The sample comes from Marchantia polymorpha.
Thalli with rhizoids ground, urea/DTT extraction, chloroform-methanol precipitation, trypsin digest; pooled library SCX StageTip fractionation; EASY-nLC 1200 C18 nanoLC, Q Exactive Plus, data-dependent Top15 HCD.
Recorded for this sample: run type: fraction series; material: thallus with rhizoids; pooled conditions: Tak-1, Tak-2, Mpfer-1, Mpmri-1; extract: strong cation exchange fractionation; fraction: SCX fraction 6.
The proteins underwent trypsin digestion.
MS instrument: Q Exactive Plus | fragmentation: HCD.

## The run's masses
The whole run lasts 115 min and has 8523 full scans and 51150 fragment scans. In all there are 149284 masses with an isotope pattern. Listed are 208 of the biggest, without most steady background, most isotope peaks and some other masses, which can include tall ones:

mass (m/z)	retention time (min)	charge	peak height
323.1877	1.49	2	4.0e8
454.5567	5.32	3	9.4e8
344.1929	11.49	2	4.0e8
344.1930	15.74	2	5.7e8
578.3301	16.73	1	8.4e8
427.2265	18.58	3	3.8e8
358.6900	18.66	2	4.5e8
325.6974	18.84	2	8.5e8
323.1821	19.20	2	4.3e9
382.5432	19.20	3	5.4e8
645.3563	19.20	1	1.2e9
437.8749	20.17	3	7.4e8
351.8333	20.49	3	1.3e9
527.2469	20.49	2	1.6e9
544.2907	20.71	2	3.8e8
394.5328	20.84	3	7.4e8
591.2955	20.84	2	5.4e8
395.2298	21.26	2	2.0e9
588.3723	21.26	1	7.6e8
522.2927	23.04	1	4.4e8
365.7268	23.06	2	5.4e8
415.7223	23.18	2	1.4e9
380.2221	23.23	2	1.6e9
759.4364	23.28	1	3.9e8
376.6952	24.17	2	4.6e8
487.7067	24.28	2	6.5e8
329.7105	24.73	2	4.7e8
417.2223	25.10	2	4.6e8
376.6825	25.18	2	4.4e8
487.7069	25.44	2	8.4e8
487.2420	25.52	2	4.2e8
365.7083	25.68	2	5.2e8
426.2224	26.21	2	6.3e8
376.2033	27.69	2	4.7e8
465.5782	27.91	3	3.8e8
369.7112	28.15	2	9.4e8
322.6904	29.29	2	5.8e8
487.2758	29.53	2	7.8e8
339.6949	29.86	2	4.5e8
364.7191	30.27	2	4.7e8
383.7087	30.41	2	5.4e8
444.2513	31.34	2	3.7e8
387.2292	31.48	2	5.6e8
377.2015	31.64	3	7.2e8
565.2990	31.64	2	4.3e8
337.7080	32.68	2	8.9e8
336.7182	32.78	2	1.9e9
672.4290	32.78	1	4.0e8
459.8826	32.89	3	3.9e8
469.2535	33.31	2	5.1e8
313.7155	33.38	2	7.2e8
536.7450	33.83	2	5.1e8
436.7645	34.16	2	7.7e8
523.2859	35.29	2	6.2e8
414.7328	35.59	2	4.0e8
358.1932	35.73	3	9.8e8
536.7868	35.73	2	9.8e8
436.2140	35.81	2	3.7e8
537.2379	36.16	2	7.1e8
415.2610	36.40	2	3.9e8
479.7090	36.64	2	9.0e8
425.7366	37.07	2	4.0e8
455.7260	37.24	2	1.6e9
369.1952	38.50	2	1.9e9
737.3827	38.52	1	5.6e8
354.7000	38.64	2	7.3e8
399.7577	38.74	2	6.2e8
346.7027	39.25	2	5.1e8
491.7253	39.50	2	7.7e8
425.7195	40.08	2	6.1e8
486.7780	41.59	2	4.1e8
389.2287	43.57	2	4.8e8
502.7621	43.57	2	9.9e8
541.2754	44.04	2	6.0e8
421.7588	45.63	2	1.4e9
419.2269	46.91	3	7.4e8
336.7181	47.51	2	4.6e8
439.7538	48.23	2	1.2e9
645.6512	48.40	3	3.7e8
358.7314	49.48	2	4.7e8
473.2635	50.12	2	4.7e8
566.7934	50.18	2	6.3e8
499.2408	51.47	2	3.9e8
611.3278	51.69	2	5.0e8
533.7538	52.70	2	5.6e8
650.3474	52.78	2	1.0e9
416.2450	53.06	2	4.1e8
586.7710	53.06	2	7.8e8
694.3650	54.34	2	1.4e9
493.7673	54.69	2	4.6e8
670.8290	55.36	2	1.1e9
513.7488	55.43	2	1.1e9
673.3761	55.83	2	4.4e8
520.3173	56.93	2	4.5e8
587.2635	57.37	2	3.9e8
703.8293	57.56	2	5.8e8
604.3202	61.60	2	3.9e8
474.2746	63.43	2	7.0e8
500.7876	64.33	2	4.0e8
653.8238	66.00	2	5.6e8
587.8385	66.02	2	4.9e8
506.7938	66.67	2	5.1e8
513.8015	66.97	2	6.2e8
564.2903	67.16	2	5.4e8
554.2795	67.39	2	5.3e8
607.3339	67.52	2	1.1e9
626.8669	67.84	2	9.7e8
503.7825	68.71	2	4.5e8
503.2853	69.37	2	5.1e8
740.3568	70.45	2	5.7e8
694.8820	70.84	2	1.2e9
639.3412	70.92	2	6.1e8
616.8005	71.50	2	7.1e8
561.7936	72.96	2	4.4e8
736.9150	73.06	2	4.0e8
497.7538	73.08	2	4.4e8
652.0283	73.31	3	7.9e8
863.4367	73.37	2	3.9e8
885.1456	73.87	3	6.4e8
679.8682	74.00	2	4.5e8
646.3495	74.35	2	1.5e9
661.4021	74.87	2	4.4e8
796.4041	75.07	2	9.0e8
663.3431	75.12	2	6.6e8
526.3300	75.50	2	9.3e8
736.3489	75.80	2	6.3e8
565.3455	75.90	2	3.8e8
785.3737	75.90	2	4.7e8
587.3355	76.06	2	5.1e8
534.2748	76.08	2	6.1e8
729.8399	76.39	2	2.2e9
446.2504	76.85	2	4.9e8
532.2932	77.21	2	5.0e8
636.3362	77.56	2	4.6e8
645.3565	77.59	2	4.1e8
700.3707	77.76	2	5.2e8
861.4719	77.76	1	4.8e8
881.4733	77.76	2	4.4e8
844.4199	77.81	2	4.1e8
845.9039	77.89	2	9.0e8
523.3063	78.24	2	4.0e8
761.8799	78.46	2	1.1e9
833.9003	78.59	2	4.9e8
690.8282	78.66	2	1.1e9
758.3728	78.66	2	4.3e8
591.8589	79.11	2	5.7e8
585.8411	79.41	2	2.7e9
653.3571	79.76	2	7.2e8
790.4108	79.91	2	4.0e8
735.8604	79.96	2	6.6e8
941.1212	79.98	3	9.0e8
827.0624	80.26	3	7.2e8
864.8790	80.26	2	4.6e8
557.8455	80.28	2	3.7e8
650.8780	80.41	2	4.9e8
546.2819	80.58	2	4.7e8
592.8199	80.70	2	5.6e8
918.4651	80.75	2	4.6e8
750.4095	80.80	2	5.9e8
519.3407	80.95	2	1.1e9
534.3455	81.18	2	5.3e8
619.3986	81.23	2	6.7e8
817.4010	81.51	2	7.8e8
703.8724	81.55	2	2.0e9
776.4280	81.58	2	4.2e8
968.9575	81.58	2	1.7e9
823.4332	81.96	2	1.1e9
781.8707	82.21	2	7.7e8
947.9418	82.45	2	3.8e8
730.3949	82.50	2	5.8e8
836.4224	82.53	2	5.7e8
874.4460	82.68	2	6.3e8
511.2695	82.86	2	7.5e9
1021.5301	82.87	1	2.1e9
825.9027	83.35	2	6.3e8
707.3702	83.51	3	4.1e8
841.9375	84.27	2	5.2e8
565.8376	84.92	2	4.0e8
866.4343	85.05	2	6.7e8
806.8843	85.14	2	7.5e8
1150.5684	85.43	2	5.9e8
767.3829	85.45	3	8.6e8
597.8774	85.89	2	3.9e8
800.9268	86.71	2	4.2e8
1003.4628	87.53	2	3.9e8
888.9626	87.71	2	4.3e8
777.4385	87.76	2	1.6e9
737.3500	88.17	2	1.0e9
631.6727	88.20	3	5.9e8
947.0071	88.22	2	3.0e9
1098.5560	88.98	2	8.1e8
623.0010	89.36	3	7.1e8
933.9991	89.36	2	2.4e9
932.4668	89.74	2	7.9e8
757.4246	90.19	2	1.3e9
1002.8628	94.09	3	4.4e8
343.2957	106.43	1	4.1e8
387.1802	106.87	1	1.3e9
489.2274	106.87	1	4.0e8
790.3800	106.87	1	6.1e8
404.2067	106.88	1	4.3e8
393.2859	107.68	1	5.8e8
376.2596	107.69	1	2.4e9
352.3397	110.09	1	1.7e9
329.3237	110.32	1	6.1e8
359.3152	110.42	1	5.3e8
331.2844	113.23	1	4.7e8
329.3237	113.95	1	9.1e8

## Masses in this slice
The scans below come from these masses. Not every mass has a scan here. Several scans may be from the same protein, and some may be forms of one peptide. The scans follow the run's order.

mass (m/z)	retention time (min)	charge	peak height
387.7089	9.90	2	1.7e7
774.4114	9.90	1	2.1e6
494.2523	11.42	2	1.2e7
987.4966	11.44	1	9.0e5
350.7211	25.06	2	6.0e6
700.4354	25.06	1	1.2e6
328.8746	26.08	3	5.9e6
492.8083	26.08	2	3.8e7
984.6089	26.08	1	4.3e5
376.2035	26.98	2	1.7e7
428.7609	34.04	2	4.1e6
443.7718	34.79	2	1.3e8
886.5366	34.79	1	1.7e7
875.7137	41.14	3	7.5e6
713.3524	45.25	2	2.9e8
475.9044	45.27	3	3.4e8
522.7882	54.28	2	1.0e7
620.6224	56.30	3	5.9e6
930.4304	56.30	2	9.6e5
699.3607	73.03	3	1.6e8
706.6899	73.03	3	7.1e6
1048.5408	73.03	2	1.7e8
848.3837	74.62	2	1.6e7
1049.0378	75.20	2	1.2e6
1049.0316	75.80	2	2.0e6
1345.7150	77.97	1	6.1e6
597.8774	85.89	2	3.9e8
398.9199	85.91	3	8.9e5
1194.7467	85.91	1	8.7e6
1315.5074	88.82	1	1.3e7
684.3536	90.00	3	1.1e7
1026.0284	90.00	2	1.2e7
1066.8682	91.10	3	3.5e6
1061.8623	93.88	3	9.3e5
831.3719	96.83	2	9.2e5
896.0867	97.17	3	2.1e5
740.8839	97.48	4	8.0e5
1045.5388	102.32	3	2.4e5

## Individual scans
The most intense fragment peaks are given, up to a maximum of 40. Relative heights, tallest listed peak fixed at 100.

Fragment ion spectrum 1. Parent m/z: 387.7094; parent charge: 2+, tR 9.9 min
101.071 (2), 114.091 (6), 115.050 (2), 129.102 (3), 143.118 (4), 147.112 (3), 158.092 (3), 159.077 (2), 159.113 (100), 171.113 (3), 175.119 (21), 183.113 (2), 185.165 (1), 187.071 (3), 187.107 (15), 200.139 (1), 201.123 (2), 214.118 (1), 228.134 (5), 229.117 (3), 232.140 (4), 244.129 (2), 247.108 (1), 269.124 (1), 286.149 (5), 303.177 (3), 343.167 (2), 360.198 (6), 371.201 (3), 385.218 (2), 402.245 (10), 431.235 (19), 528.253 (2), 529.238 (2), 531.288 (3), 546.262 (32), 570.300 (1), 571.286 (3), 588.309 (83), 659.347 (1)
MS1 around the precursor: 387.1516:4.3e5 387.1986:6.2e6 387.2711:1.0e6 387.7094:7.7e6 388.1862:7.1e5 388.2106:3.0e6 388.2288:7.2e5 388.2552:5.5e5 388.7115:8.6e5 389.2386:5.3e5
Peptide candidates:
  SVGEVQR	firm, 99%
From: Uncharacterized protein (AXG93_3841s1040, A0A176VZG1)
Assigned peaks: 101.071: Imm-Q | 158.092: y1-NH3 | 159.077: internal GE-CO | 159.113: a2 | 175.119: y1 | 187.071: internal GE | 187.107: b2 | 201.123: internal EV-CO | 229.117: internal EV | 244.129: b3 | 286.149: y2-NH3 | 303.177: y2 | 385.218: y3-NH3 | 402.245: y3 | 531.288: y4 | 570.300: y5-H2O | 571.286: y5-NH3 | 588.309: y5
Looks chimeric with: GGLDAQGR/2 at m/z 387.20, with 115.050: b2 | 228.134: b3 | 232.140: y2 | 360.198: y3 | 431.235: y4 | 546.262: y5 | 659.347: y6

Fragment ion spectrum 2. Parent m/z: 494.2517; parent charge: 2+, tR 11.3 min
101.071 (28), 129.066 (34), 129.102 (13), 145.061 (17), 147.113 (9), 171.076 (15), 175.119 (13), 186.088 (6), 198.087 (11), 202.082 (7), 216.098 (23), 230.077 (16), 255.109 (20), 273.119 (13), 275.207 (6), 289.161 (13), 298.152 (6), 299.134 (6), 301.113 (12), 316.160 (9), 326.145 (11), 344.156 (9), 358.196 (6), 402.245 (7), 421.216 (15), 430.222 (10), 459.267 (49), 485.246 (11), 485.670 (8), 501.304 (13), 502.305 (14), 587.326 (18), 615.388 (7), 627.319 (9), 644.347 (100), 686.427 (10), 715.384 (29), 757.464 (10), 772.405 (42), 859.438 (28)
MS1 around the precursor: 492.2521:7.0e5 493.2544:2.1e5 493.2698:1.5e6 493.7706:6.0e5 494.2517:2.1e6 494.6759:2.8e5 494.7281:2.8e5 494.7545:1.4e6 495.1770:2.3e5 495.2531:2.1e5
Peptide candidates:
  GASGAGQGLNR	firm, 99%
From: Uncharacterized protein (AXG93_3841s1040, A0A176VZG1)
Assigned peaks: 101.071: a2 | 129.066: b2 | 145.061: internal SG | 175.119: y1 | 186.088: internal GQ | 198.087: b3-H2O | 216.098: b3 | 255.109: b4-H2O | 273.119: b4 | 289.161: y2 | 316.160: a5 | 326.145: b5-H2O | 344.156: b5 | 358.196: y7++ | 402.245: y3 | 421.216: y9-H2O++ | 430.222: y9++ | 459.267: y4 | 485.246: precursor-H2O++ | 587.326: y5 | 627.319: y6-NH3 | 644.347: y6 | 715.384: y7 | 772.405: y8 | 859.438: y9

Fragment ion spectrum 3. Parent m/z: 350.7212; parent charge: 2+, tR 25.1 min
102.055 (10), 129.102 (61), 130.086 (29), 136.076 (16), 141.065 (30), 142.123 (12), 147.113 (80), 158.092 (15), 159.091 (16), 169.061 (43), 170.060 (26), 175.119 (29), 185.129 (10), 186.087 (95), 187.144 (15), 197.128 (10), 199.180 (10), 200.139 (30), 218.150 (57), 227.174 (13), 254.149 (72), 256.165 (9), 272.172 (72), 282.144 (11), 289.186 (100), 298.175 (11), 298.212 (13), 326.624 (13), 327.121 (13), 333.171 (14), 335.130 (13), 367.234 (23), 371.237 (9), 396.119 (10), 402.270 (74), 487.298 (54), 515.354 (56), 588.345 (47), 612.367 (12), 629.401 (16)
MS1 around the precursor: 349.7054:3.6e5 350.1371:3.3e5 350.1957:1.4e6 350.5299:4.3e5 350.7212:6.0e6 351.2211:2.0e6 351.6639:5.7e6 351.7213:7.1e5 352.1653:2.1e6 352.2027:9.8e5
Peptide candidates:
  ANILAAK	firm, 98%
From: T-complex protein 1 subunit epsilon (AXG93_392s1240, A0A176WSJ9)
Assigned peaks: 129.102: y1-H2O | 130.086: y1-NH3 | 147.113: y1 | 158.092: a2 | 169.061: b2-NH3 | 185.129: internal LA | 186.087: b2 | 199.180: internal IL-CO | 200.139: y2-H2O | 218.150: y2 | 227.174: internal IL | 256.165: internal LAA | 282.144: b3-NH3 | 289.186: y3 | 298.212: internal ILA | 402.270: y4 | 515.354: y5 | 612.367: y6-NH3 | 629.401: y6

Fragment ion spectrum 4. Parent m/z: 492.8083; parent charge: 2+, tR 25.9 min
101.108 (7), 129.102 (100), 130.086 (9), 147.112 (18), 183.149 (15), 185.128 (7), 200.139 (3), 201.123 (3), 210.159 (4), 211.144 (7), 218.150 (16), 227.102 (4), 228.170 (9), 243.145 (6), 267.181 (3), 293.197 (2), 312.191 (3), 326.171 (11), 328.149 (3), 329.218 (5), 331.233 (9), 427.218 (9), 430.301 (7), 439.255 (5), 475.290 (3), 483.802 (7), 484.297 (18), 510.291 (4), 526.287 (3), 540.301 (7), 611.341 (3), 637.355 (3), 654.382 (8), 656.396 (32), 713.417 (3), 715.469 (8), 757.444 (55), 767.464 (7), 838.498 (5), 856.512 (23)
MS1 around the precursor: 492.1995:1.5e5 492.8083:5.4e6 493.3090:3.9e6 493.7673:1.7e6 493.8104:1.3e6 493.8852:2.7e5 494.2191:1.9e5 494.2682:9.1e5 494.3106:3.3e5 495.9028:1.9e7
Peptide candidates:
  KVTPEVIAK	firm, 99%
From: Fructose-bisphosphate aldolase (MARPO_0031s0128, A0A2R6X7T8)
Assigned peaks: 101.108: a1 | 129.102: y1-H2O | 130.086: y1-NH3 | 147.112: y1 | 185.128: internal IA | 200.139: y2-H2O | 201.123: y2-NH3 | 210.159: b2-H2O | 211.144: b2-NH3 | 218.150: y2 | 227.102: internal PE | 228.170: b2 | 312.191: b3-NH3 | 326.171: internal PEV | 328.149: internal TPE | 329.218: b3 | 331.233: y3 | 427.218: internal VTPE | 430.301: y4 | 439.255: internal PEVI | 483.802: precursor-H2O++ | 484.297: precursor-NH3++ | 510.291: internal PEVIA | 637.355: b6-NH3 | 654.382: b6 | 656.396: y6 | 757.444: y7 | 767.464: b7 | 838.498: b8 | 856.512: y8

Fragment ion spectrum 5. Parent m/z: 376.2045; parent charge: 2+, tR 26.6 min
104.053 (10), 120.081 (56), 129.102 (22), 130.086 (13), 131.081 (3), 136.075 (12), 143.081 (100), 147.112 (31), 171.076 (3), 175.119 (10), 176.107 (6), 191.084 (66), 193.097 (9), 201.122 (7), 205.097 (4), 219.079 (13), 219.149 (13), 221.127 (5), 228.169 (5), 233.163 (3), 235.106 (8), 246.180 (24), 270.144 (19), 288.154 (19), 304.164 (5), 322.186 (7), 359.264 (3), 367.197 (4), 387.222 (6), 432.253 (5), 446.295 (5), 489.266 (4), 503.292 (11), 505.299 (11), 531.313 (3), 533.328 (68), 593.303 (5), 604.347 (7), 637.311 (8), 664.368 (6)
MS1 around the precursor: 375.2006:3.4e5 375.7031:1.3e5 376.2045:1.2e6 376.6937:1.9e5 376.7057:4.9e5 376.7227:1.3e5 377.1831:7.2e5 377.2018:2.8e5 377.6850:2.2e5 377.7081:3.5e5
Peptide candidates:
  SMSSIVK	firm, 99%
From: Uncharacterized protein (Mp_5g17770, A0AAF6BJG4)
Assigned peaks: 104.053: Imm-M | 129.102: y1-H2O | 130.086: y1-NH3 | 147.112: y1 | 191.084: a2 | 219.079: b2 | 228.169: y2-H2O | 246.180: y2 | 270.144: internal SSI-H2O | 288.154: internal SSI | 359.264: y3 | 367.197: precursor-H2O++ | 387.222: internal SSIV | 446.295: y4 | 533.328: y5 | 664.368: y6

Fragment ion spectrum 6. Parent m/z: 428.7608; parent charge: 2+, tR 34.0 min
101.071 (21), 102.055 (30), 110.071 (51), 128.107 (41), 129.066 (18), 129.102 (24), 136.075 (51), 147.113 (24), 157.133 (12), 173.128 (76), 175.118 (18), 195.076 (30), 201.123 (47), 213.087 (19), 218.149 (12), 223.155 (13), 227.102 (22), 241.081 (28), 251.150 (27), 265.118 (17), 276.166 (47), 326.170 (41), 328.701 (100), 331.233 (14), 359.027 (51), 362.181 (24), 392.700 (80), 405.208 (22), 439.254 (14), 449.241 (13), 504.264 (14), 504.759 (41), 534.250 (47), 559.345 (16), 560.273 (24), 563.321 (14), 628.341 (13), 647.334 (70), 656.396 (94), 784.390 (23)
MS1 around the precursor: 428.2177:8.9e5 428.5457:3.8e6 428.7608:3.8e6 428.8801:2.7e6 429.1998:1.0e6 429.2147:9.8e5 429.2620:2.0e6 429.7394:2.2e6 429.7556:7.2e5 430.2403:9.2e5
Compared with scan 4, the neutral mass is about 128.09 Da lighter. Recurring here: that scan's y1, y2, y3 and y6. Moved by the same mass: scan 4's b3 to 201.123 (b2 here).
Peptide candidates:
  VTPEVIAK	fair, 75%
From: Fructose-bisphosphate aldolase (MARPO_0031s0128, A0A2R6X7T8), if the peptide is right
Assigned peaks: 102.055: Imm-E | 129.102: y1-H2O | 147.113: y1 | 173.128: a2 | 201.123: b2 | 218.149: y2 | 326.170: internal PEV | 328.701: y6++ | 331.233: y3 | 439.254: internal PEVI | 559.345: y5 | 656.396: y6

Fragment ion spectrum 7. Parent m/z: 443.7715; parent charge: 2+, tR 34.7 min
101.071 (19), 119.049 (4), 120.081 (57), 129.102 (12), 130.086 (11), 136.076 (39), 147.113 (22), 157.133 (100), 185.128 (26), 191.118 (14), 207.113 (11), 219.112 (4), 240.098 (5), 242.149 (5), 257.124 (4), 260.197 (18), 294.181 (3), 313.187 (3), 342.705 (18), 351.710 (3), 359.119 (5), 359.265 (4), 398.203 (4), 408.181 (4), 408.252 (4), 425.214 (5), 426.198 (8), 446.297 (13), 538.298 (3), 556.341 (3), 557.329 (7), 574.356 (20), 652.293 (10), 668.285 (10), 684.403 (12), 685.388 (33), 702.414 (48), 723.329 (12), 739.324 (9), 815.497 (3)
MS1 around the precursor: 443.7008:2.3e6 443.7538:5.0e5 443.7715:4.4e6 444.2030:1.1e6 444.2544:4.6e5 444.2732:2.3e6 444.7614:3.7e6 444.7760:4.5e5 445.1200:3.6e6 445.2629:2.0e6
Peptide candidates:
  ALQQSVLK	firm, 99%
From: Fructose-bisphosphate aldolase (MARPO_0031s0128, A0A2R6X7T8)
Assigned peaks: 101.071: Imm-Q | 129.102: y1-H2O | 130.086: y1-NH3 | 147.113: y1 | 157.133: a2 | 185.128: b2 | 242.149: internal LQ | 257.124: internal QQ | 260.197: y2 | 313.187: b3 | 342.705: y6-H2O++ | 351.710: y6++ | 359.265: y3 | 408.252: y7++ | 446.297: y4 | 556.341: y5-H2O | 557.329: y5-NH3 | 574.356: y5 | 684.403: y6-H2O | 685.388: y6-NH3 | 702.414: y6 | 815.497: y7

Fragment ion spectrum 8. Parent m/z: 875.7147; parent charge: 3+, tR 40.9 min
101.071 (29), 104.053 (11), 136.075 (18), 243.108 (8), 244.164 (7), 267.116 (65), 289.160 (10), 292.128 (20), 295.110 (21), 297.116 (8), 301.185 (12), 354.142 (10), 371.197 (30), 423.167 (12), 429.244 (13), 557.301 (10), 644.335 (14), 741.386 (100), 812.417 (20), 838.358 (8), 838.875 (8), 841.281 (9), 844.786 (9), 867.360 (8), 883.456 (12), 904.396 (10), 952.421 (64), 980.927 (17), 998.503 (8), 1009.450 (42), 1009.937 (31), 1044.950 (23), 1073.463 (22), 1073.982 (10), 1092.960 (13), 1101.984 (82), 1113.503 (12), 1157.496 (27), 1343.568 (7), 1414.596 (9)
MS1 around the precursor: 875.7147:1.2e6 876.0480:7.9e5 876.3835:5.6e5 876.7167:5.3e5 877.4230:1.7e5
Peptide candidates:
  MYQGGAGGPPTGHADDDDAAPSGAGAGPK	firm, 99%
From: Uncharacterized protein (AXG93_3384s1240, A0A176WEL9)
Assigned peaks: 101.071: Imm-Q | 104.053: Imm-M | 136.075: Imm-Y | 243.108: internal QGG | 244.164: y2 | 267.116: a2 | 292.128: internal YQ | 295.110: b2 | 301.185: y3 | 371.197: y9++ | 423.167: b3 | 429.244: y5 | 557.301: y7 | 644.335: y8 | 741.386: y9 | 812.417: y10 | 883.456: y11 | 952.421: y21++ | 980.927: y22++ | 998.503: y12 | 1009.450: y23++ | 1044.950: y24++ | 1073.463: y25++ | 1092.960: y26-H2O++ | 1101.984: y26++ | 1113.503: y13 | 1157.496: y27-NH3++ | 1343.568: y15 | 1414.596: y16

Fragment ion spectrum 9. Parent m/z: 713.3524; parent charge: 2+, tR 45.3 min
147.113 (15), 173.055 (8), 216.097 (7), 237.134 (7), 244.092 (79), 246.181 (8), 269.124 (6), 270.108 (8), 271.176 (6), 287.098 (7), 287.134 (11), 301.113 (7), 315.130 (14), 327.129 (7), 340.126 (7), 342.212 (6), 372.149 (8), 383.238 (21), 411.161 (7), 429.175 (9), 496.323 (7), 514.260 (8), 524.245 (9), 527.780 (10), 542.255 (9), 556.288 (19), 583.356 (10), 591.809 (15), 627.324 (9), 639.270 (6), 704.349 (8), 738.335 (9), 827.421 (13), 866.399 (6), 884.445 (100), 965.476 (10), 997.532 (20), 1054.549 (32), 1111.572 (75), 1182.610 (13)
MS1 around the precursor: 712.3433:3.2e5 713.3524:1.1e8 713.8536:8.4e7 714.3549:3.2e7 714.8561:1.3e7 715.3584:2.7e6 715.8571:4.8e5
Peptide candidates:
  GDAAGGLGDESLHVK	firm, 99%
From: Fructose-bisphosphate aldolase (MARPO_0031s0128, A0A2R6X7T8)
Assigned peaks: 147.113: y1 | 173.055: b2 | 216.097: a3 | 237.134: internal HV | 244.092: b3 | 246.181: y2 | 287.134: a4 | 315.130: b4 | 372.149: b5 | 383.238: y3 | 411.161: b6-H2O | 429.175: b6 | 496.323: y4 | 514.260: a7 | 524.245: b7-H2O | 527.780: y10++ | 542.255: b7 | 556.288: y11++ | 583.356: y5 | 591.809: y12++ | 627.324: y13++ | 704.349: precursor-H2O++ | 827.421: y7 | 884.445: y8 | 997.532: y9 | 1054.549: y10 | 1111.572: y11 | 1182.610: y12

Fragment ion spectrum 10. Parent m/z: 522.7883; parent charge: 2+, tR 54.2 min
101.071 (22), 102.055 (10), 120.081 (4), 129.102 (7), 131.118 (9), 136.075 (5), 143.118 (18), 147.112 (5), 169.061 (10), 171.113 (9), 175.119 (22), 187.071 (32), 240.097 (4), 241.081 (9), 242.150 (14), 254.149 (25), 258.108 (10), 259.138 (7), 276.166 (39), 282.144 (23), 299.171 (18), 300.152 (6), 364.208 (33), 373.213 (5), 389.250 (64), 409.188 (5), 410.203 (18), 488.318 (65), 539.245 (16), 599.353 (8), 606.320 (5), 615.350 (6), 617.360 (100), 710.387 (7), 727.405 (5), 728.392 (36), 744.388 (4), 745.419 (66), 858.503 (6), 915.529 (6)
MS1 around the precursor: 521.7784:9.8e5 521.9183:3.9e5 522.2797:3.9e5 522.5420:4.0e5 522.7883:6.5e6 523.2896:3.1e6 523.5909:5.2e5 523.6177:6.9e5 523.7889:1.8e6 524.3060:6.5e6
Peptide candidates:
  EGLQEVITR	firm, 99%
From: Prefoldin subunit 2 (AXG93_2153s1030, A0A176WHI8)
Assigned peaks: 101.071: Imm-Q | 102.055: a1 | 143.118: internal GL-CO | 169.061: b2-H2O | 171.113: internal GL | 175.119: y1 | 187.071: b2 | 240.097: internal QE-H2O | 242.150: internal LQ | 258.108: internal QE | 259.138: y2-NH3 | 276.166: y2 | 282.144: b3-H2O | 299.171: internal GLQ | 300.152: b3 | 364.208: y6-H2O++ | 373.213: y6++ | 389.250: y3 | 410.203: b4-H2O | 488.318: y4 | 539.245: b5-H2O | 599.353: y5-H2O | 617.360: y5 | 727.405: y6-H2O | 728.392: y6-NH3 | 745.419: y6 | 858.503: y7 | 915.529: y8

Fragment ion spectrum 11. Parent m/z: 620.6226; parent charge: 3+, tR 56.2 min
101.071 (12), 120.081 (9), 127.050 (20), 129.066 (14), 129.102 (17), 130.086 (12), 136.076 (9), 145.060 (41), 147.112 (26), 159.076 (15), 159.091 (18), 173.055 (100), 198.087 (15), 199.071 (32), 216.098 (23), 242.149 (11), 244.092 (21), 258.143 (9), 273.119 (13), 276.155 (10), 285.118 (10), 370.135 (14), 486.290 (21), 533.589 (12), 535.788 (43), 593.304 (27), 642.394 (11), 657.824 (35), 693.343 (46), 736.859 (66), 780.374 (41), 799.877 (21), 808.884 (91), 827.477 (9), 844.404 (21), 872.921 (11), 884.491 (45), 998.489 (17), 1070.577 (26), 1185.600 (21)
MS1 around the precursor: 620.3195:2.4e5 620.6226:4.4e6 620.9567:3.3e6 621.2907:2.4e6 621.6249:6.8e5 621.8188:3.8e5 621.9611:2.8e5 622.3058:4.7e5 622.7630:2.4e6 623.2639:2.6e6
Peptide candidates:
  N[Deamidated]GAGSSAEDWGNARPLEK	firm, 99%
From: Uncharacterized protein (AXG93_3841s1040, A0A176VZG1)
Assigned peaks: 101.071: internal GA-CO | 129.066: internal GA | 129.102: y1-H2O | 130.086: y1-NH3 | 145.060: a2 | 147.112: y1 | 159.076: internal SA | 159.091: Imm-W | 173.055: b2 | 216.098: a3 | 244.092: b3 | 258.143: y2-H2O | 273.119: internal GAGS | 276.155: y2 | 370.135: b5-H2O | 486.290: y4 | 535.788: y9++ | 593.304: y10++ | 642.394: y5 | 657.824: y11++ | 693.343: y12++ | 736.859: y13++ | 780.374: y14++ | 799.877: y15-H2O++ | 808.884: y15++ | 827.477: y7 | 844.404: y16++ | 872.921: y17++ | 884.491: y8 | 1070.577: y9 | 1185.600: y10

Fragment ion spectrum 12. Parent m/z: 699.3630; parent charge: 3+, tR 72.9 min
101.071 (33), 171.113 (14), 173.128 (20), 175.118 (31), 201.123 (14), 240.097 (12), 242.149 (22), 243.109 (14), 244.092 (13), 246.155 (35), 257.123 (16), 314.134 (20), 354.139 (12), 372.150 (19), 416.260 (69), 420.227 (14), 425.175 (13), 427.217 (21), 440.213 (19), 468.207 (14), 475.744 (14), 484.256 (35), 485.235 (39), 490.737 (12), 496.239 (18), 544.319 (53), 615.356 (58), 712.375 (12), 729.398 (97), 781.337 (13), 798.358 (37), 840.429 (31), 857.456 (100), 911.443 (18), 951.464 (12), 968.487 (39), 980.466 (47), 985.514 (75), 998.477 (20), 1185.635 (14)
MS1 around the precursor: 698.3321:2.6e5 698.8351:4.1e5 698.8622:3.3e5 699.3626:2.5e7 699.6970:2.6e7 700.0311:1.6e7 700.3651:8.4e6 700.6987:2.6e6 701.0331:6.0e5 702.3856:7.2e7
Peptide candidates:
  IGANEPSELSIQQNAQGLAR	firm, 99%
From: Fructose-bisphosphate aldolase (MARPO_0031s0128, A0A2R6X7T8)
Assigned peaks: 101.071: Imm-Q | 171.113: b2 | 173.128: internal LS-CO | 175.118: y1 | 201.123: internal LS | 242.149: b3 | 243.109: internal QN | 244.092: internal NE | 246.155: y2 | 257.123: internal QQ | 314.134: internal EPS | 372.150: internal GANE | 416.260: y4 | 427.217: internal PSEL | 468.207: b5-NH3 | 485.235: b5 | 544.319: y5 | 615.356: y6 | 712.375: y7-NH3 | 729.398: y7 | 781.337: b8-NH3 | 798.358: b8 | 840.429: y8-NH3 | 857.456: y8 | 911.443: b9 | 968.487: y9-NH3 | 980.466: b10-H2O | 985.514: y9 | 998.477: b10 | 1185.635: y11

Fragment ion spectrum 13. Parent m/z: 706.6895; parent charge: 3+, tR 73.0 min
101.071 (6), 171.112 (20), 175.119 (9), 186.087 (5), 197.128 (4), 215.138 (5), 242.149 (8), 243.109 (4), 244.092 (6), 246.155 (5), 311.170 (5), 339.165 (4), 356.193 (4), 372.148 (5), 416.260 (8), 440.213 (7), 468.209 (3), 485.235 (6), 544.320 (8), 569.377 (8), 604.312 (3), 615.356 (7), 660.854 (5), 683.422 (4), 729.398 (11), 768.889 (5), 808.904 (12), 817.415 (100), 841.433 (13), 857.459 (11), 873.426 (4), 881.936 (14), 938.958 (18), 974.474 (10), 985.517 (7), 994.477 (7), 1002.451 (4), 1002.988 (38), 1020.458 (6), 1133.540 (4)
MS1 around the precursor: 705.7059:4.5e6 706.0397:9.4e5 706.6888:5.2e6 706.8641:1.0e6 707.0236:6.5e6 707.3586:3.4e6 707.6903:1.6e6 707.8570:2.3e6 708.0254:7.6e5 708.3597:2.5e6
Peptide candidates: no reliable match

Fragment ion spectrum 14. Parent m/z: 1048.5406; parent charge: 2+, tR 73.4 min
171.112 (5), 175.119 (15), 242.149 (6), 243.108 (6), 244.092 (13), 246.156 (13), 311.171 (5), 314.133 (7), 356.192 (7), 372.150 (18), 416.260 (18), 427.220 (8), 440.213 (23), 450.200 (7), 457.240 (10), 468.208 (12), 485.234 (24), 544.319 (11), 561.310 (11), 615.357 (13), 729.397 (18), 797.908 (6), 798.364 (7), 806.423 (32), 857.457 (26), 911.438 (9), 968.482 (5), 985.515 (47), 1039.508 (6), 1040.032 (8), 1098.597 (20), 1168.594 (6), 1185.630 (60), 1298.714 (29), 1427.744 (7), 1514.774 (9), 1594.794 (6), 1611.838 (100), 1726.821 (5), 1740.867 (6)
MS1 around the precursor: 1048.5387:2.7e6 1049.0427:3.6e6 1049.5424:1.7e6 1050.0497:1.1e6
The same neutral mass as scan 12, in a different charge state and at about the same time. Recurring here: that scan's y2, y4, y5, y6, y7, y8, y9 and y11.
Peptide candidates:
  IGANEPSELSIQQNAQGLAR	firm, 99%
From: Fructose-bisphosphate aldolase (MARPO_0031s0128, A0A2R6X7T8)
Assigned peaks: 171.112: b2 | 175.119: y1 | 242.149: b3 | 243.108: internal QN | 244.092: internal NE | 246.156: y2 | 314.133: internal EPS | 356.192: b4 | 372.150: internal GANE | 416.260: y4 | 427.220: internal PSEL | 457.240: a5 | 468.208: b5-NH3 | 485.234: b5 | 544.319: y5 | 615.357: y6 | 729.397: y7 | 797.908: y15-NH3++ | 798.364: b8 | 806.423: y15++ | 857.457: y8 | 911.438: b9 | 968.482: y9-NH3 | 985.515: y9 | 1040.032: precursor-NH3++ | 1098.597: y10 | 1168.594: y11-NH3 | 1185.630: y11 | 1298.714: y12 | 1427.744: y13 | 1611.838: y15

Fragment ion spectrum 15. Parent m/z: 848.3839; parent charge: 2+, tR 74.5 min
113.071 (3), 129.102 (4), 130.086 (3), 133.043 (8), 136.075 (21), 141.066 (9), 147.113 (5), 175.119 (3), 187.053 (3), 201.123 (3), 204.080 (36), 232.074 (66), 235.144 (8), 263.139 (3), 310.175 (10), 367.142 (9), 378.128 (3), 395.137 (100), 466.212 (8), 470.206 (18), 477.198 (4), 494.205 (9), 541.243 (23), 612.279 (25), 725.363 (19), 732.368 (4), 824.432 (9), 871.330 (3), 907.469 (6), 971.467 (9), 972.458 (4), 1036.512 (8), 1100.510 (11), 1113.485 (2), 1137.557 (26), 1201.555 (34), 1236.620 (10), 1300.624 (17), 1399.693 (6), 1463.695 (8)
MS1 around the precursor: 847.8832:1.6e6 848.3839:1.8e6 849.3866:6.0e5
Peptide candidates:
  C[Carbamidomethyl]AYVTEM[Oxidation]VLAAC[Carbamidomethyl]YK at M+1	firm, 99%
From: Fructose-bisphosphate aldolase (MARPO_0031s0128, A0A2R6X7T8)
Assigned peaks: 129.102: y1-H2O | 130.086: y1-NH3 | 133.043: a1 | 136.075: Imm-Y | 147.113: y1 | 201.123: internal VT | 204.080: a2 | 232.074: b2 | 235.144: internal YV-CO | 263.139: internal YV | 310.175: y2 | 367.142: a3 | 395.137: b3 | 466.212: a4 | 470.206: y3 | 477.198: internal VTEM[Oxidation] | 494.205: b4 | 541.243: y4 | 612.279: y5 | 725.363: y6 | 824.432: y7 | 871.330: b7 | 907.469: y8-CH4SO | 971.467: y8 | 1036.512: y9-CH4SO | 1100.510: y9 | 1137.557: y10-CH4SO | 1201.555: y10 | 1236.620: y11-CH4SO | 1300.624: y11 | 1399.693: y12-CH4SO | 1463.695: y12

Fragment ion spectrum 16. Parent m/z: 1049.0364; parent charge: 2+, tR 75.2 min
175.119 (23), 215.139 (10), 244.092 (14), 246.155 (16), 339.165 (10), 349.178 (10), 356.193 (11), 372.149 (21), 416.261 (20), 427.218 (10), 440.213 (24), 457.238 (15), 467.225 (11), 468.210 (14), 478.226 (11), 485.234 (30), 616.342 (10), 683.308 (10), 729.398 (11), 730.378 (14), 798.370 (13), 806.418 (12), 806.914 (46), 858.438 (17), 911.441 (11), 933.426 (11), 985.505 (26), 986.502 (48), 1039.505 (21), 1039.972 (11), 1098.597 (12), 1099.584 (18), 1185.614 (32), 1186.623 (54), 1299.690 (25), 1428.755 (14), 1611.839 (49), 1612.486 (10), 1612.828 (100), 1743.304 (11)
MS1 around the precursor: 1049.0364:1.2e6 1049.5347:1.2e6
Against scan 12, the neutral mass is about 0.99 Da heavier. Recurring here: scan 12's b5, b8, b9, y1, y2 and y4. Shifted by that mass: scan 12's y6 to 616.342, y7 to 730.378, y8 to 858.438, y9 to 986.502, y11 to 1186.623.
Peptide candidates:
  IGANEPSELSIQQNAQ[Deamidated]GLAR	good, 85%
  IGANEPSELSIQQN[Deamidated]AQGLAR	speculative, 5%
The site of the modification is ambiguous.
From: Fructose-bisphosphate aldolase (MARPO_0031s0128, A0A2R6X7T8)
Assigned peaks (first sequence): 175.119: y1 | 244.092: internal NE | 246.155: y2 | 339.165: b4-NH3 | 356.193: b4 | 372.149: internal GANE | 416.261: y4 | 427.218: internal PSEL | 457.238: a5 | 467.225: b5-H2O | 468.210: b5-NH3 | 485.234: b5 | 616.342: y6 | 730.378: y7 | 798.370: b8 | 806.914: y15++ | 858.438: y8 | 911.441: b9 | 986.502: y9 | 1099.584: y10 | 1186.623: y11 | 1299.690: y12 | 1428.755: y13 | 1612.828: y15

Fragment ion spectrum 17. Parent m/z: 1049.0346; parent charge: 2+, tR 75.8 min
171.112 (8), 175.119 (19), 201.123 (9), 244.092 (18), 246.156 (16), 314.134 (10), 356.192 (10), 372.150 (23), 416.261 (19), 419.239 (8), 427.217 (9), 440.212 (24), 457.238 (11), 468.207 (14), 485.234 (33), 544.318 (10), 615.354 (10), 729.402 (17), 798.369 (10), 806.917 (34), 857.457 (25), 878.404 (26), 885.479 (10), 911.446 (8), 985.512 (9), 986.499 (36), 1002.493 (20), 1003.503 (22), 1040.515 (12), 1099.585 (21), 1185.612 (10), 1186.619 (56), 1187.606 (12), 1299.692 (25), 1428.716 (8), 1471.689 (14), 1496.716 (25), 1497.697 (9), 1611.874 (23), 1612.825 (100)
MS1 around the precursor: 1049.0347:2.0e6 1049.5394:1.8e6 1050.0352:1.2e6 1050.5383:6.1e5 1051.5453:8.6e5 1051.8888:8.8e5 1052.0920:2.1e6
Same precursor as scan 16. A modification may sit on another residue here, which would move the fragments between the two sites. Recurring here: that scan's y2, y4, y9, y10, y11, y12, y15 and y15++.
Peptide candidates:
  IGANEPSELSIQ[Deamidated]QNAQGLAR	good, 95%
From: Fructose-bisphosphate aldolase (MARPO_0031s0128, A0A2R6X7T8)
Assigned peaks: 171.112: b2 | 175.119: y1 | 201.123: internal LS | 244.092: internal NE | 246.156: y2 | 314.134: internal EPS | 356.192: b4 | 372.150: internal Q[Deamidated]QN | 416.261: y4 | 427.217: internal PSEL | 457.238: a5 | 468.207: b5-NH3 | 485.234: b5 | 544.318: y5 | 615.354: y6 | 729.402: y7 | 798.369: b8 | 806.917: y15++ | 857.457: y8 | 911.446: b9 | 986.499: y9 | 1040.515: precursor-NH3++ | 1099.585: y10 | 1186.619: y11 | 1299.692: y12 | 1612.825: y15

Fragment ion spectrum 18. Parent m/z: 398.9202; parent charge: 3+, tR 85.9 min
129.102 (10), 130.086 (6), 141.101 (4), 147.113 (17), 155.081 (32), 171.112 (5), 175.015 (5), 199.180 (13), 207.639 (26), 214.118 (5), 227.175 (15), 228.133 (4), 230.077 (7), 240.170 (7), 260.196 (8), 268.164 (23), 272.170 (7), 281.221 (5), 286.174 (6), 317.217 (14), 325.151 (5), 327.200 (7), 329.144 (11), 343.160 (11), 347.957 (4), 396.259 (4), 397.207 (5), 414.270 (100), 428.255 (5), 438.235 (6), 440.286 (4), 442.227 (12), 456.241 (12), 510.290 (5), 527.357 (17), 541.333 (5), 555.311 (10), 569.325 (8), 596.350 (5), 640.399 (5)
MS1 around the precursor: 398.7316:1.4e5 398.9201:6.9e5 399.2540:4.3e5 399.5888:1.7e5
Peptide candidates:
  LLLDGGVIPGIK	firm, 99%
From: Fructose-bisphosphate aldolase (MARPO_0031s0128, A0A2R6X7T8)
Assigned peaks: 129.102: y1-H2O | 130.086: y1-NH3 | 147.113: y1 | 155.081: internal PG | 171.112: internal GI | 199.180: a2 | 207.639: y4++ | 214.118: internal GGV | 227.175: b2 | 230.077: internal DGG | 260.196: y2 | 268.164: internal IPG | 317.217: y3 | 327.200: internal GGVI | 329.144: internal DGGV | 343.160: internal LDGG | 396.259: y4-H2O | 414.270: y4 | 428.255: y9++ | 527.357: y5 | 541.333: y11++ | 569.325: b6

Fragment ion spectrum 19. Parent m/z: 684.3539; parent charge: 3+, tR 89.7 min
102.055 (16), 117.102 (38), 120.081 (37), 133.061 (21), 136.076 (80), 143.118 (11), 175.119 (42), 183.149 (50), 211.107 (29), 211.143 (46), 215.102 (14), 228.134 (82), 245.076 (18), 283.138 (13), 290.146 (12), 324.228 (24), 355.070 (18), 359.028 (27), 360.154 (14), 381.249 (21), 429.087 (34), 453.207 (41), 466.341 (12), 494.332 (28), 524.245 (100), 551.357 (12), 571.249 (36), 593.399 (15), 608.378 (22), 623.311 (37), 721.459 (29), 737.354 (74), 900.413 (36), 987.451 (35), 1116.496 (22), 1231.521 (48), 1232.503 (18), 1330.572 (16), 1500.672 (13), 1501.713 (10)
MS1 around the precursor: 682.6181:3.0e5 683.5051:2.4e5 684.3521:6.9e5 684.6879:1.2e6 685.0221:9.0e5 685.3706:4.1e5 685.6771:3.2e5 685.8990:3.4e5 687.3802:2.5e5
Peptide candidates:
  VQPIIGLVDESYNVAYDR	firm, 99%
From: Uncharacterized protein (AXG93_3841s1040, A0A176VZG1)
Assigned peaks: 102.055: Imm-E | 136.076: Imm-Y | 175.119: y1 | 183.149: internal PI-CO | 211.107: b2-NH3 | 211.143: internal PI | 215.102: internal VD | 228.134: b2 | 245.076: internal DE | 290.146: y2 | 324.228: internal PII | 381.249: internal PIIG | 453.207: y3 | 494.332: internal PIIGL | 524.245: y4 | 551.357: b5 | 593.399: internal PIIGLV | 608.378: b6 | 623.311: y5 | 721.459: b7 | 737.354: y6 | 900.413: y7 | 987.451: y8 | 1116.496: y9 | 1231.521: y10 | 1330.572: y11 | 1500.672: y13

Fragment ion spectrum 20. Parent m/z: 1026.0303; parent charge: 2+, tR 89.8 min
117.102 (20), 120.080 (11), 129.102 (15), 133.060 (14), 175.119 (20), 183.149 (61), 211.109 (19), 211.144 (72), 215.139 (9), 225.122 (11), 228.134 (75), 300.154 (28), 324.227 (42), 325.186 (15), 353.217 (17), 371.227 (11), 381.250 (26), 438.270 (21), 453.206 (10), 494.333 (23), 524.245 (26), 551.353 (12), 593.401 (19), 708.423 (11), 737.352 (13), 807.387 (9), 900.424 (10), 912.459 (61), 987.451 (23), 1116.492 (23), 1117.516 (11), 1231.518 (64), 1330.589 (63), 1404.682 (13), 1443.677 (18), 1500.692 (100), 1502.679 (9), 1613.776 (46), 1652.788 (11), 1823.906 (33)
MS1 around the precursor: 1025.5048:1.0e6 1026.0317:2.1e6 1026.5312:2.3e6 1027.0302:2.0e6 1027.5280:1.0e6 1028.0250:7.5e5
The same neutral mass as scan 19, at another charge and at about the same time. The peaks in common include scan 19's y4, y6, y7, y8, y9, y10, y11 and y13.
Peptide candidates:
  VQPIIGLVDESYNVAYDR	firm, 99%
From: Uncharacterized protein (AXG93_3841s1040, A0A176VZG1)
Assigned peaks: 175.119: y1 | 183.149: internal PI-CO | 211.109: b2-NH3 | 211.144: internal PI | 228.134: b2 | 324.227: internal PII | 325.186: b3 | 381.250: internal PIIG | 438.270: b4 | 453.206: y3 | 494.333: internal PIIGL | 524.245: y4 | 551.353: b5 | 593.401: internal PIIGLV | 737.352: y6 | 807.387: y14++ | 900.424: y7 | 912.459: y16++ | 987.451: y8 | 1116.492: y9 | 1231.518: y10 | 1330.589: y11 | 1443.677: y12 | 1500.692: y13 | 1613.776: y14 | 1823.906: y16

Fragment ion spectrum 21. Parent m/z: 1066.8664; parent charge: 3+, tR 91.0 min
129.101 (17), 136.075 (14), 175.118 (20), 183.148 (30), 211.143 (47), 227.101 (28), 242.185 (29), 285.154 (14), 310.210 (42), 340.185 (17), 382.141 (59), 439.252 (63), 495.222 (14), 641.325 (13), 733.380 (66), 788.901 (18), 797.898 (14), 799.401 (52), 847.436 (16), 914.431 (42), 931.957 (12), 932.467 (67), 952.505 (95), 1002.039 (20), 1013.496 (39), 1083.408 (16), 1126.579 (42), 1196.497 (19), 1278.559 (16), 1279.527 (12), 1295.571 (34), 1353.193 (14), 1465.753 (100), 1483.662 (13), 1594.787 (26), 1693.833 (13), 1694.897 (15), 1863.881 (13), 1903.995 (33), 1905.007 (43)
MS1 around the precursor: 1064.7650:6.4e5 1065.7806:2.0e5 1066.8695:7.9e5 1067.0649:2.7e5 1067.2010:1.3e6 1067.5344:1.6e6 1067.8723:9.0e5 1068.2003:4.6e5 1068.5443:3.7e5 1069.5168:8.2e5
Peptide candidates:
  YAM[Oxidation]IC[Carbamidomethyl]QENGLVPIVEPEILVDGTHSIER	firm, 99%
From: Fructose-bisphosphate aldolase (MARPO_0031s0128, A0A2R6X7T8)
Assigned peaks: 136.075: Imm-Y | 175.118: y1 | 183.148: internal PI-CO | 211.143: internal PI | 227.101: internal EP | 285.154: internal NGL | 310.210: internal LVP | 340.185: internal PEI | 382.141: b3 | 439.252: internal PIVE | 495.222: b4 | 641.325: y5 | 733.380: y13++ | 788.901: y14-H2O++ | 797.898: y14++ | 799.401: y7 | 847.436: y15++ | 914.431: y8 | 952.505: y17++ | 1002.039: y18++ | 1013.496: y9 | 1083.408: b9 | 1126.579: y10 | 1196.497: b10 | 1295.571: b11 | 1465.753: y13 | 1594.787: y14 | 1903.995: y17 | 1905.007: y17 13C

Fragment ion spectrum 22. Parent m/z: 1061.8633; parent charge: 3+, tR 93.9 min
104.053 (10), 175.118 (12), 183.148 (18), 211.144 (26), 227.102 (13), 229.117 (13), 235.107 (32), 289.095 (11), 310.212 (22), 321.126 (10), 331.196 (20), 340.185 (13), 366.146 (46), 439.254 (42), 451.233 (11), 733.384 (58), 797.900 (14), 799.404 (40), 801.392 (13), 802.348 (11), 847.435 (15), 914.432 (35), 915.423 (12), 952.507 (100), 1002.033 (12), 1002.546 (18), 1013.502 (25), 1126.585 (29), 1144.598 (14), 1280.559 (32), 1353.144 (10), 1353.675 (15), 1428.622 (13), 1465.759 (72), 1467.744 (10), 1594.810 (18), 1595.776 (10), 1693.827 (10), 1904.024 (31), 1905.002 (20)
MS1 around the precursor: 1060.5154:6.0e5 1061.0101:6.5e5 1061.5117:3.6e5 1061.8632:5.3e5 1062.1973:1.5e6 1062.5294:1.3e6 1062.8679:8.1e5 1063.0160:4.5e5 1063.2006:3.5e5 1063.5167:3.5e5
Compared with scan 21, the neutral mass is about 15.01 Da lighter. Shared peaks include that scan's y13, y13++, y14, y14++, y15++, y17, y17++ and y18++. Moved by the same mass: that scan's b11 to 1280.559.
Peptide candidates:
  YAMIC[Carbamidomethyl]QEN[Deamidated]GLVPIVEPEILVDGTHSIER	good, 85%
From: Fructose-bisphosphate aldolase (MARPO_0031s0128, A0A2R6X7T8)
Assigned peaks: 104.053: Imm-M | 175.118: y1 | 183.148: internal PI-CO | 211.144: internal PI | 227.102: internal EP | 229.117: internal VE | 235.107: b2 | 289.095: internal C[Carbamidomethyl]Q | 310.212: internal LVP | 340.185: internal PEI | 366.146: b3 | 439.254: internal PIVE | 733.384: y13++ | 797.900: y14++ | 799.404: y7 | 847.435: y15++ | 914.432: y8 | 952.507: y17++ | 1002.033: y18++ | 1013.502: y9 | 1126.585: y10 | 1144.598: y21++ | 1280.559: b11 | 1465.759: y13 | 1594.810: y14 | 1904.024: y17

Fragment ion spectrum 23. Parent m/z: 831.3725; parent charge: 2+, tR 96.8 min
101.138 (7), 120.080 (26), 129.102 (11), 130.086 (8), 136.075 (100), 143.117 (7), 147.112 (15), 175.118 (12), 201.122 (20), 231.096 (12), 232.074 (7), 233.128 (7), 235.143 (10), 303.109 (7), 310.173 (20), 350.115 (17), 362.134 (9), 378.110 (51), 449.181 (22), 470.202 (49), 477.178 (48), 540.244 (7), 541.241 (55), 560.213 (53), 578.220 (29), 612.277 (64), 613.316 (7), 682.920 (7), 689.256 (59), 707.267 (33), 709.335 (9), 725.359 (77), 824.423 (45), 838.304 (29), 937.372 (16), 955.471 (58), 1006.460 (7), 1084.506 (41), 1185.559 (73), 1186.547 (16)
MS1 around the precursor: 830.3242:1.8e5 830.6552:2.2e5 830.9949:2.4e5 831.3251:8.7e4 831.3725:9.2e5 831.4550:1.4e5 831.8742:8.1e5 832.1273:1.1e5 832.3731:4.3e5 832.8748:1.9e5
Peptide candidates:
  C[Pyro-carbamidomethyl]AYVTEMVLAAC[Carbamidomethyl]YK	fair, 70%
From: Fructose-bisphosphate aldolase (MARPO_0031s0128, A0A2R6X7T8), if the peptide is right
Assigned peaks: 129.102: y1-H2O | 130.086: y1-NH3 | 136.075: Imm-Y | 147.112: y1 | 201.122: internal VT | 231.096: internal TE | 232.074: internal AC[Carbamidomethyl] | 303.109: internal AAC[Carbamidomethyl] | 310.173: y2 | 350.115: a3 | 362.134: internal TEM | 378.110: b3 | 449.181: a4 | 470.202: y3 | 477.178: b4 | 541.241: y4 | 560.213: b5-H2O | 578.220: b5 | 612.277: y5 | 689.256: b6-H2O | 707.267: b6 | 725.359: y6 | 824.423: y7 | 838.304: b7 | 937.372: b8 | 955.471: y8 | 1084.506: y9 | 1185.559: y10

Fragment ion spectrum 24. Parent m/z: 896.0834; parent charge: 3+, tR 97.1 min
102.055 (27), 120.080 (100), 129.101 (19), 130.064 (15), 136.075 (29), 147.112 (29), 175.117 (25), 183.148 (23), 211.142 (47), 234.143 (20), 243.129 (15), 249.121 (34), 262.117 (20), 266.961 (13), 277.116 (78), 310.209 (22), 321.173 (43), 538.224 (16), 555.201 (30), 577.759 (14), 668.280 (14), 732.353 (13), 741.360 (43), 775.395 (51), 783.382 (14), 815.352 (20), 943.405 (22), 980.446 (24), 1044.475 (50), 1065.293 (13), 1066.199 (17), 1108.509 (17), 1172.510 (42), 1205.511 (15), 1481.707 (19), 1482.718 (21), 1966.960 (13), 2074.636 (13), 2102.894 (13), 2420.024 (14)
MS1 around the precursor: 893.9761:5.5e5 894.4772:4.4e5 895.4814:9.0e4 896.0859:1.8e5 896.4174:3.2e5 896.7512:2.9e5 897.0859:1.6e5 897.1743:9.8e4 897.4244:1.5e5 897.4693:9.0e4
Peptide candidates:
  FEYDIFNFEPLVQTC[Carbamidomethyl]M[Oxidation]TTLSSK	firm, 99%
From: T-complex protein 1 subunit epsilon (AXG93_392s1240, A0A176WSJ9)
Assigned peaks: 102.055: Imm-E | 120.080: Imm-F | 129.101: y1-H2O | 136.075: Imm-Y | 147.112: y1 | 183.148: internal PL-CO | 211.142: internal PL | 234.143: y2 | 249.121: a2 | 262.117: internal FN | 277.116: b2 | 310.209: internal PLV | 321.173: y3 | 538.224: internal FNFE | 555.201: b4 | 577.759: y10-H2O++ | 668.280: b5 | 732.353: y13-H2O++ | 741.360: y13++ | 783.382: y7 | 815.352: b6 | 943.405: y8 | 1044.475: y9 | 1172.510: y10 | 1205.511: b9 | 1481.707: y13 | 1482.718: y13 13C

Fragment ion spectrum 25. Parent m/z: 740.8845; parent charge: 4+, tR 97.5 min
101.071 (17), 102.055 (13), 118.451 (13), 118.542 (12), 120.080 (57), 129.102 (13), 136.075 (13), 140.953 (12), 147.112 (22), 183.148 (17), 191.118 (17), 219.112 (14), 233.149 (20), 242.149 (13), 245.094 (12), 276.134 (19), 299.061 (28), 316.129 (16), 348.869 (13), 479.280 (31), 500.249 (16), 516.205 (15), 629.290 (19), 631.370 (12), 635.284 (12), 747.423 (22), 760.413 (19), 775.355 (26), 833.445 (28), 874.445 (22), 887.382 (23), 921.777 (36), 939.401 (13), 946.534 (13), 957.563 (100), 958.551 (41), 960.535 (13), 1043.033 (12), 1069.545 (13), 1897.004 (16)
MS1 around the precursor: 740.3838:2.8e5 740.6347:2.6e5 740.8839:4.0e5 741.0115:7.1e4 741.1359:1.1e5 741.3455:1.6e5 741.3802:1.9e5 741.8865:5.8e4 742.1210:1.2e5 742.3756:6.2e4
Peptide candidates:
  AFADALDAVPM[Oxidation]ALAENSGLQPIDTLTAVK at M+2	tentative, 55%
From: T-complex protein 1 subunit epsilon (AXG93_392s1240, A0A176WSJ9), if the peptide is right
Assigned peaks: 101.071: Imm-Q | 102.055: Imm-E | 120.080: Imm-F | 129.102: y1-H2O | 147.112: y1 | 191.118: a2 | 219.112: b2 | 316.129: internal PM[Oxidation]A | 479.280: y9++ | 500.249: internal PM[Oxidation]ALA | 629.290: internal PM[Oxidation]ALAE | 747.423: y7 | 775.355: b8 | 874.445: b9 | 957.563: y9 | 1043.033: y20++

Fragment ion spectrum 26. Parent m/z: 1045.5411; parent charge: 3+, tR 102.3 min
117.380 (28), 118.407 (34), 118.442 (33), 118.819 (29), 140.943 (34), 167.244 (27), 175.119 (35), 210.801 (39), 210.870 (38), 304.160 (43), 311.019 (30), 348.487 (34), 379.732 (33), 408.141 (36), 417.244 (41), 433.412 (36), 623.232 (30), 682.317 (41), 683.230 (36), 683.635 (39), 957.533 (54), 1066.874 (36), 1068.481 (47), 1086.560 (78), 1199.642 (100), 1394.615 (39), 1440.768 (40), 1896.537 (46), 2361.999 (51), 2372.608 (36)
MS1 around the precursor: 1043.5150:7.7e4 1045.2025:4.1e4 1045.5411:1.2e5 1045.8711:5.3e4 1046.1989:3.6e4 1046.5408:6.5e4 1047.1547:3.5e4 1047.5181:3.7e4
Peptide candidates:
  SQDYEIGDGTTGVVVTAGALLEQAEVLLER at M+1	tentative, 60%
From: T-complex protein 1 subunit epsilon (AXG93_392s1240, A0A176WSJ9), if the peptide is right
Assigned peaks: 175.119: y1 | 304.160: y2 | 408.141: internal DYE | 417.244: y3 | 623.232: b5 | 957.533: y8 | 1086.560: y9 | 1199.642: y10

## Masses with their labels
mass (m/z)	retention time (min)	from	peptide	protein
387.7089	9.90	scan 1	SVGEVQR	Uncharacterized protein (A0A176VZG1)
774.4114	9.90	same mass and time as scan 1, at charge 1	SVGEVQR	Uncharacterized protein (A0A176VZG1)
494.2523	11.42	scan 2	GASGAGQGLNR	Uncharacterized protein (A0A176VZG1)
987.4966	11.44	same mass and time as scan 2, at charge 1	GASGAGQGLNR	Uncharacterized protein (A0A176VZG1)
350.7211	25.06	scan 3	ANILAAK	T-complex protein 1 subunit epsilon (A0A176WSJ9)
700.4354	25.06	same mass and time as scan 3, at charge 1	ANILAAK	T-complex protein 1 subunit epsilon (A0A176WSJ9)
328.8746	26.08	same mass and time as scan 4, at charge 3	KVTPEVIAK	Fructose-bisphosphate aldolase (A0A2R6X7T8)
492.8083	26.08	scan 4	KVTPEVIAK	Fructose-bisphosphate aldolase (A0A2R6X7T8)
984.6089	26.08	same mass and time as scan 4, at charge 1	KVTPEVIAK	Fructose-bisphosphate aldolase (A0A2R6X7T8)
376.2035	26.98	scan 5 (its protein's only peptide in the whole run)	SMSSIVK	Uncharacterized protein (A0AAF6BJG4) (rests on one peptide)
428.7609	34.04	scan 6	VTPEVIAK (uncertain)	Fructose-bisphosphate aldolase (A0A2R6X7T8), if the peptide is right
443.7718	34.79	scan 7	ALQQSVLK	Fructose-bisphosphate aldolase (A0A2R6X7T8)
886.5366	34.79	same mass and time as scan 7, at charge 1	ALQQSVLK	Fructose-bisphosphate aldolase (A0A2R6X7T8)
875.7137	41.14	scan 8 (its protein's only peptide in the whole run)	MYQGGAGGPPTGHADDDDAAPSGAGAGPK	Uncharacterized protein (A0A176WEL9) (rests on one peptide)
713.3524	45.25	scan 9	GDAAGGLGDESLHVK	Fructose-bisphosphate aldolase (A0A2R6X7T8)
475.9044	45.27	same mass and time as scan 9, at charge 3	GDAAGGLGDESLHVK	Fructose-bisphosphate aldolase (A0A2R6X7T8)
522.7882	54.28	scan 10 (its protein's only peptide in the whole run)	EGLQEVITR	Prefoldin subunit 2 (A0A176WHI8) (rests on one peptide)
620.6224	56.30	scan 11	N[Deamidated]GAGSSAEDWGNARPLEK	Uncharacterized protein (A0A176VZG1)
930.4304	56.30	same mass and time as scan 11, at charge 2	N[Deamidated]GAGSSAEDWGNARPLEK	Uncharacterized protein (A0A176VZG1)
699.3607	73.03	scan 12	IGANEPSELSIQQNAQGLAR	Fructose-bisphosphate aldolase (A0A2R6X7T8)
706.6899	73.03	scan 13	unknown	-
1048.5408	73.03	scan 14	IGANEPSELSIQQNAQGLAR	Fructose-bisphosphate aldolase (A0A2R6X7T8)
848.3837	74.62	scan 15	C[Carbamidomethyl]AYVTEM[Oxidation]VLAAC[Carbamidomethyl]YK at M+1	Fructose-bisphosphate aldolase (A0A2R6X7T8)
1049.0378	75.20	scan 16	IGANEPSELSIQQNAQ[Deamidated]GLAR (site uncertain)	Fructose-bisphosphate aldolase (A0A2R6X7T8)
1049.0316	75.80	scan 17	IGANEPSELSIQ[Deamidated]QNAQGLAR	Fructose-bisphosphate aldolase (A0A2R6X7T8)
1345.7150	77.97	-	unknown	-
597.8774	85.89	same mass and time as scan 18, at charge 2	LLLDGGVIPGIK	Fructose-bisphosphate aldolase (A0A2R6X7T8)
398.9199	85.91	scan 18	LLLDGGVIPGIK	Fructose-bisphosphate aldolase (A0A2R6X7T8)
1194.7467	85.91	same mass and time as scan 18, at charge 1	LLLDGGVIPGIK	Fructose-bisphosphate aldolase (A0A2R6X7T8)
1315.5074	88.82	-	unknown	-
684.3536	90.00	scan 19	VQPIIGLVDESYNVAYDR	Uncharacterized protein (A0A176VZG1)
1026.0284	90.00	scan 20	VQPIIGLVDESYNVAYDR	Uncharacterized protein (A0A176VZG1)
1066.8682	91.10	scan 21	YAM[Oxidation]IC[Carbamidomethyl]QENGLVPIVEPEILVDGTHSIER	Fructose-bisphosphate aldolase (A0A2R6X7T8)
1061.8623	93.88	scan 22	YAMIC[Carbamidomethyl]QEN[Deamidated]GLVPIVEPEILVDGTHSIER	Fructose-bisphosphate aldolase (A0A2R6X7T8)
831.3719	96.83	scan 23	C[Pyro-carbamidomethyl]AYVTEMVLAAC[Carbamidomethyl]YK (uncertain)	Fructose-bisphosphate aldolase (A0A2R6X7T8), if the peptide is right
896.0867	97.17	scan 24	FEYDIFNFEPLVQTC[Carbamidomethyl]M[Oxidation]TTLSSK	T-complex protein 1 subunit epsilon (A0A176WSJ9)
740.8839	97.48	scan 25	AFADALDAVPM[Oxidation]ALAENSGLQPIDTLTAVK at M+2 (uncertain)	T-complex protein 1 subunit epsilon (A0A176WSJ9), if the peptide is right
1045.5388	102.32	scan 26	SQDYEIGDGTTGVVVTAGALLEQAEVLLER at M+1 (uncertain)	T-complex protein 1 subunit epsilon (A0A176WSJ9), if the peptide is right

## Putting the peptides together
- Scans 1, 2, 11, 19 and 20: 4 peptides of Uncharacterized protein (AXG93_3841s1040, A0A176VZG1). These scans cover residues 11-21, 50-67, 202-208 and 368-385 of its 475 residues.
- Scans 3 and 24: 2 peptides of T-complex protein 1 subunit epsilon (AXG93_392s1240, A0A176WSJ9). These scans cover residues 32-38 and 151-172 of its 535 residues. Scans 25 and 26 may belong here too.
- Scans 4, 7, 9, 12, 14, 15, 16, 17, 18, 21 and 22: 7 peptides of Fructose-bisphosphate aldolase (MARPO_0031s0128, A0A2R6X7T8). These scans cover residues 92-103, 149-210, 237-245, 299-306 and 339-353 of its 357 residues. Scans 6 and 23 may belong here too.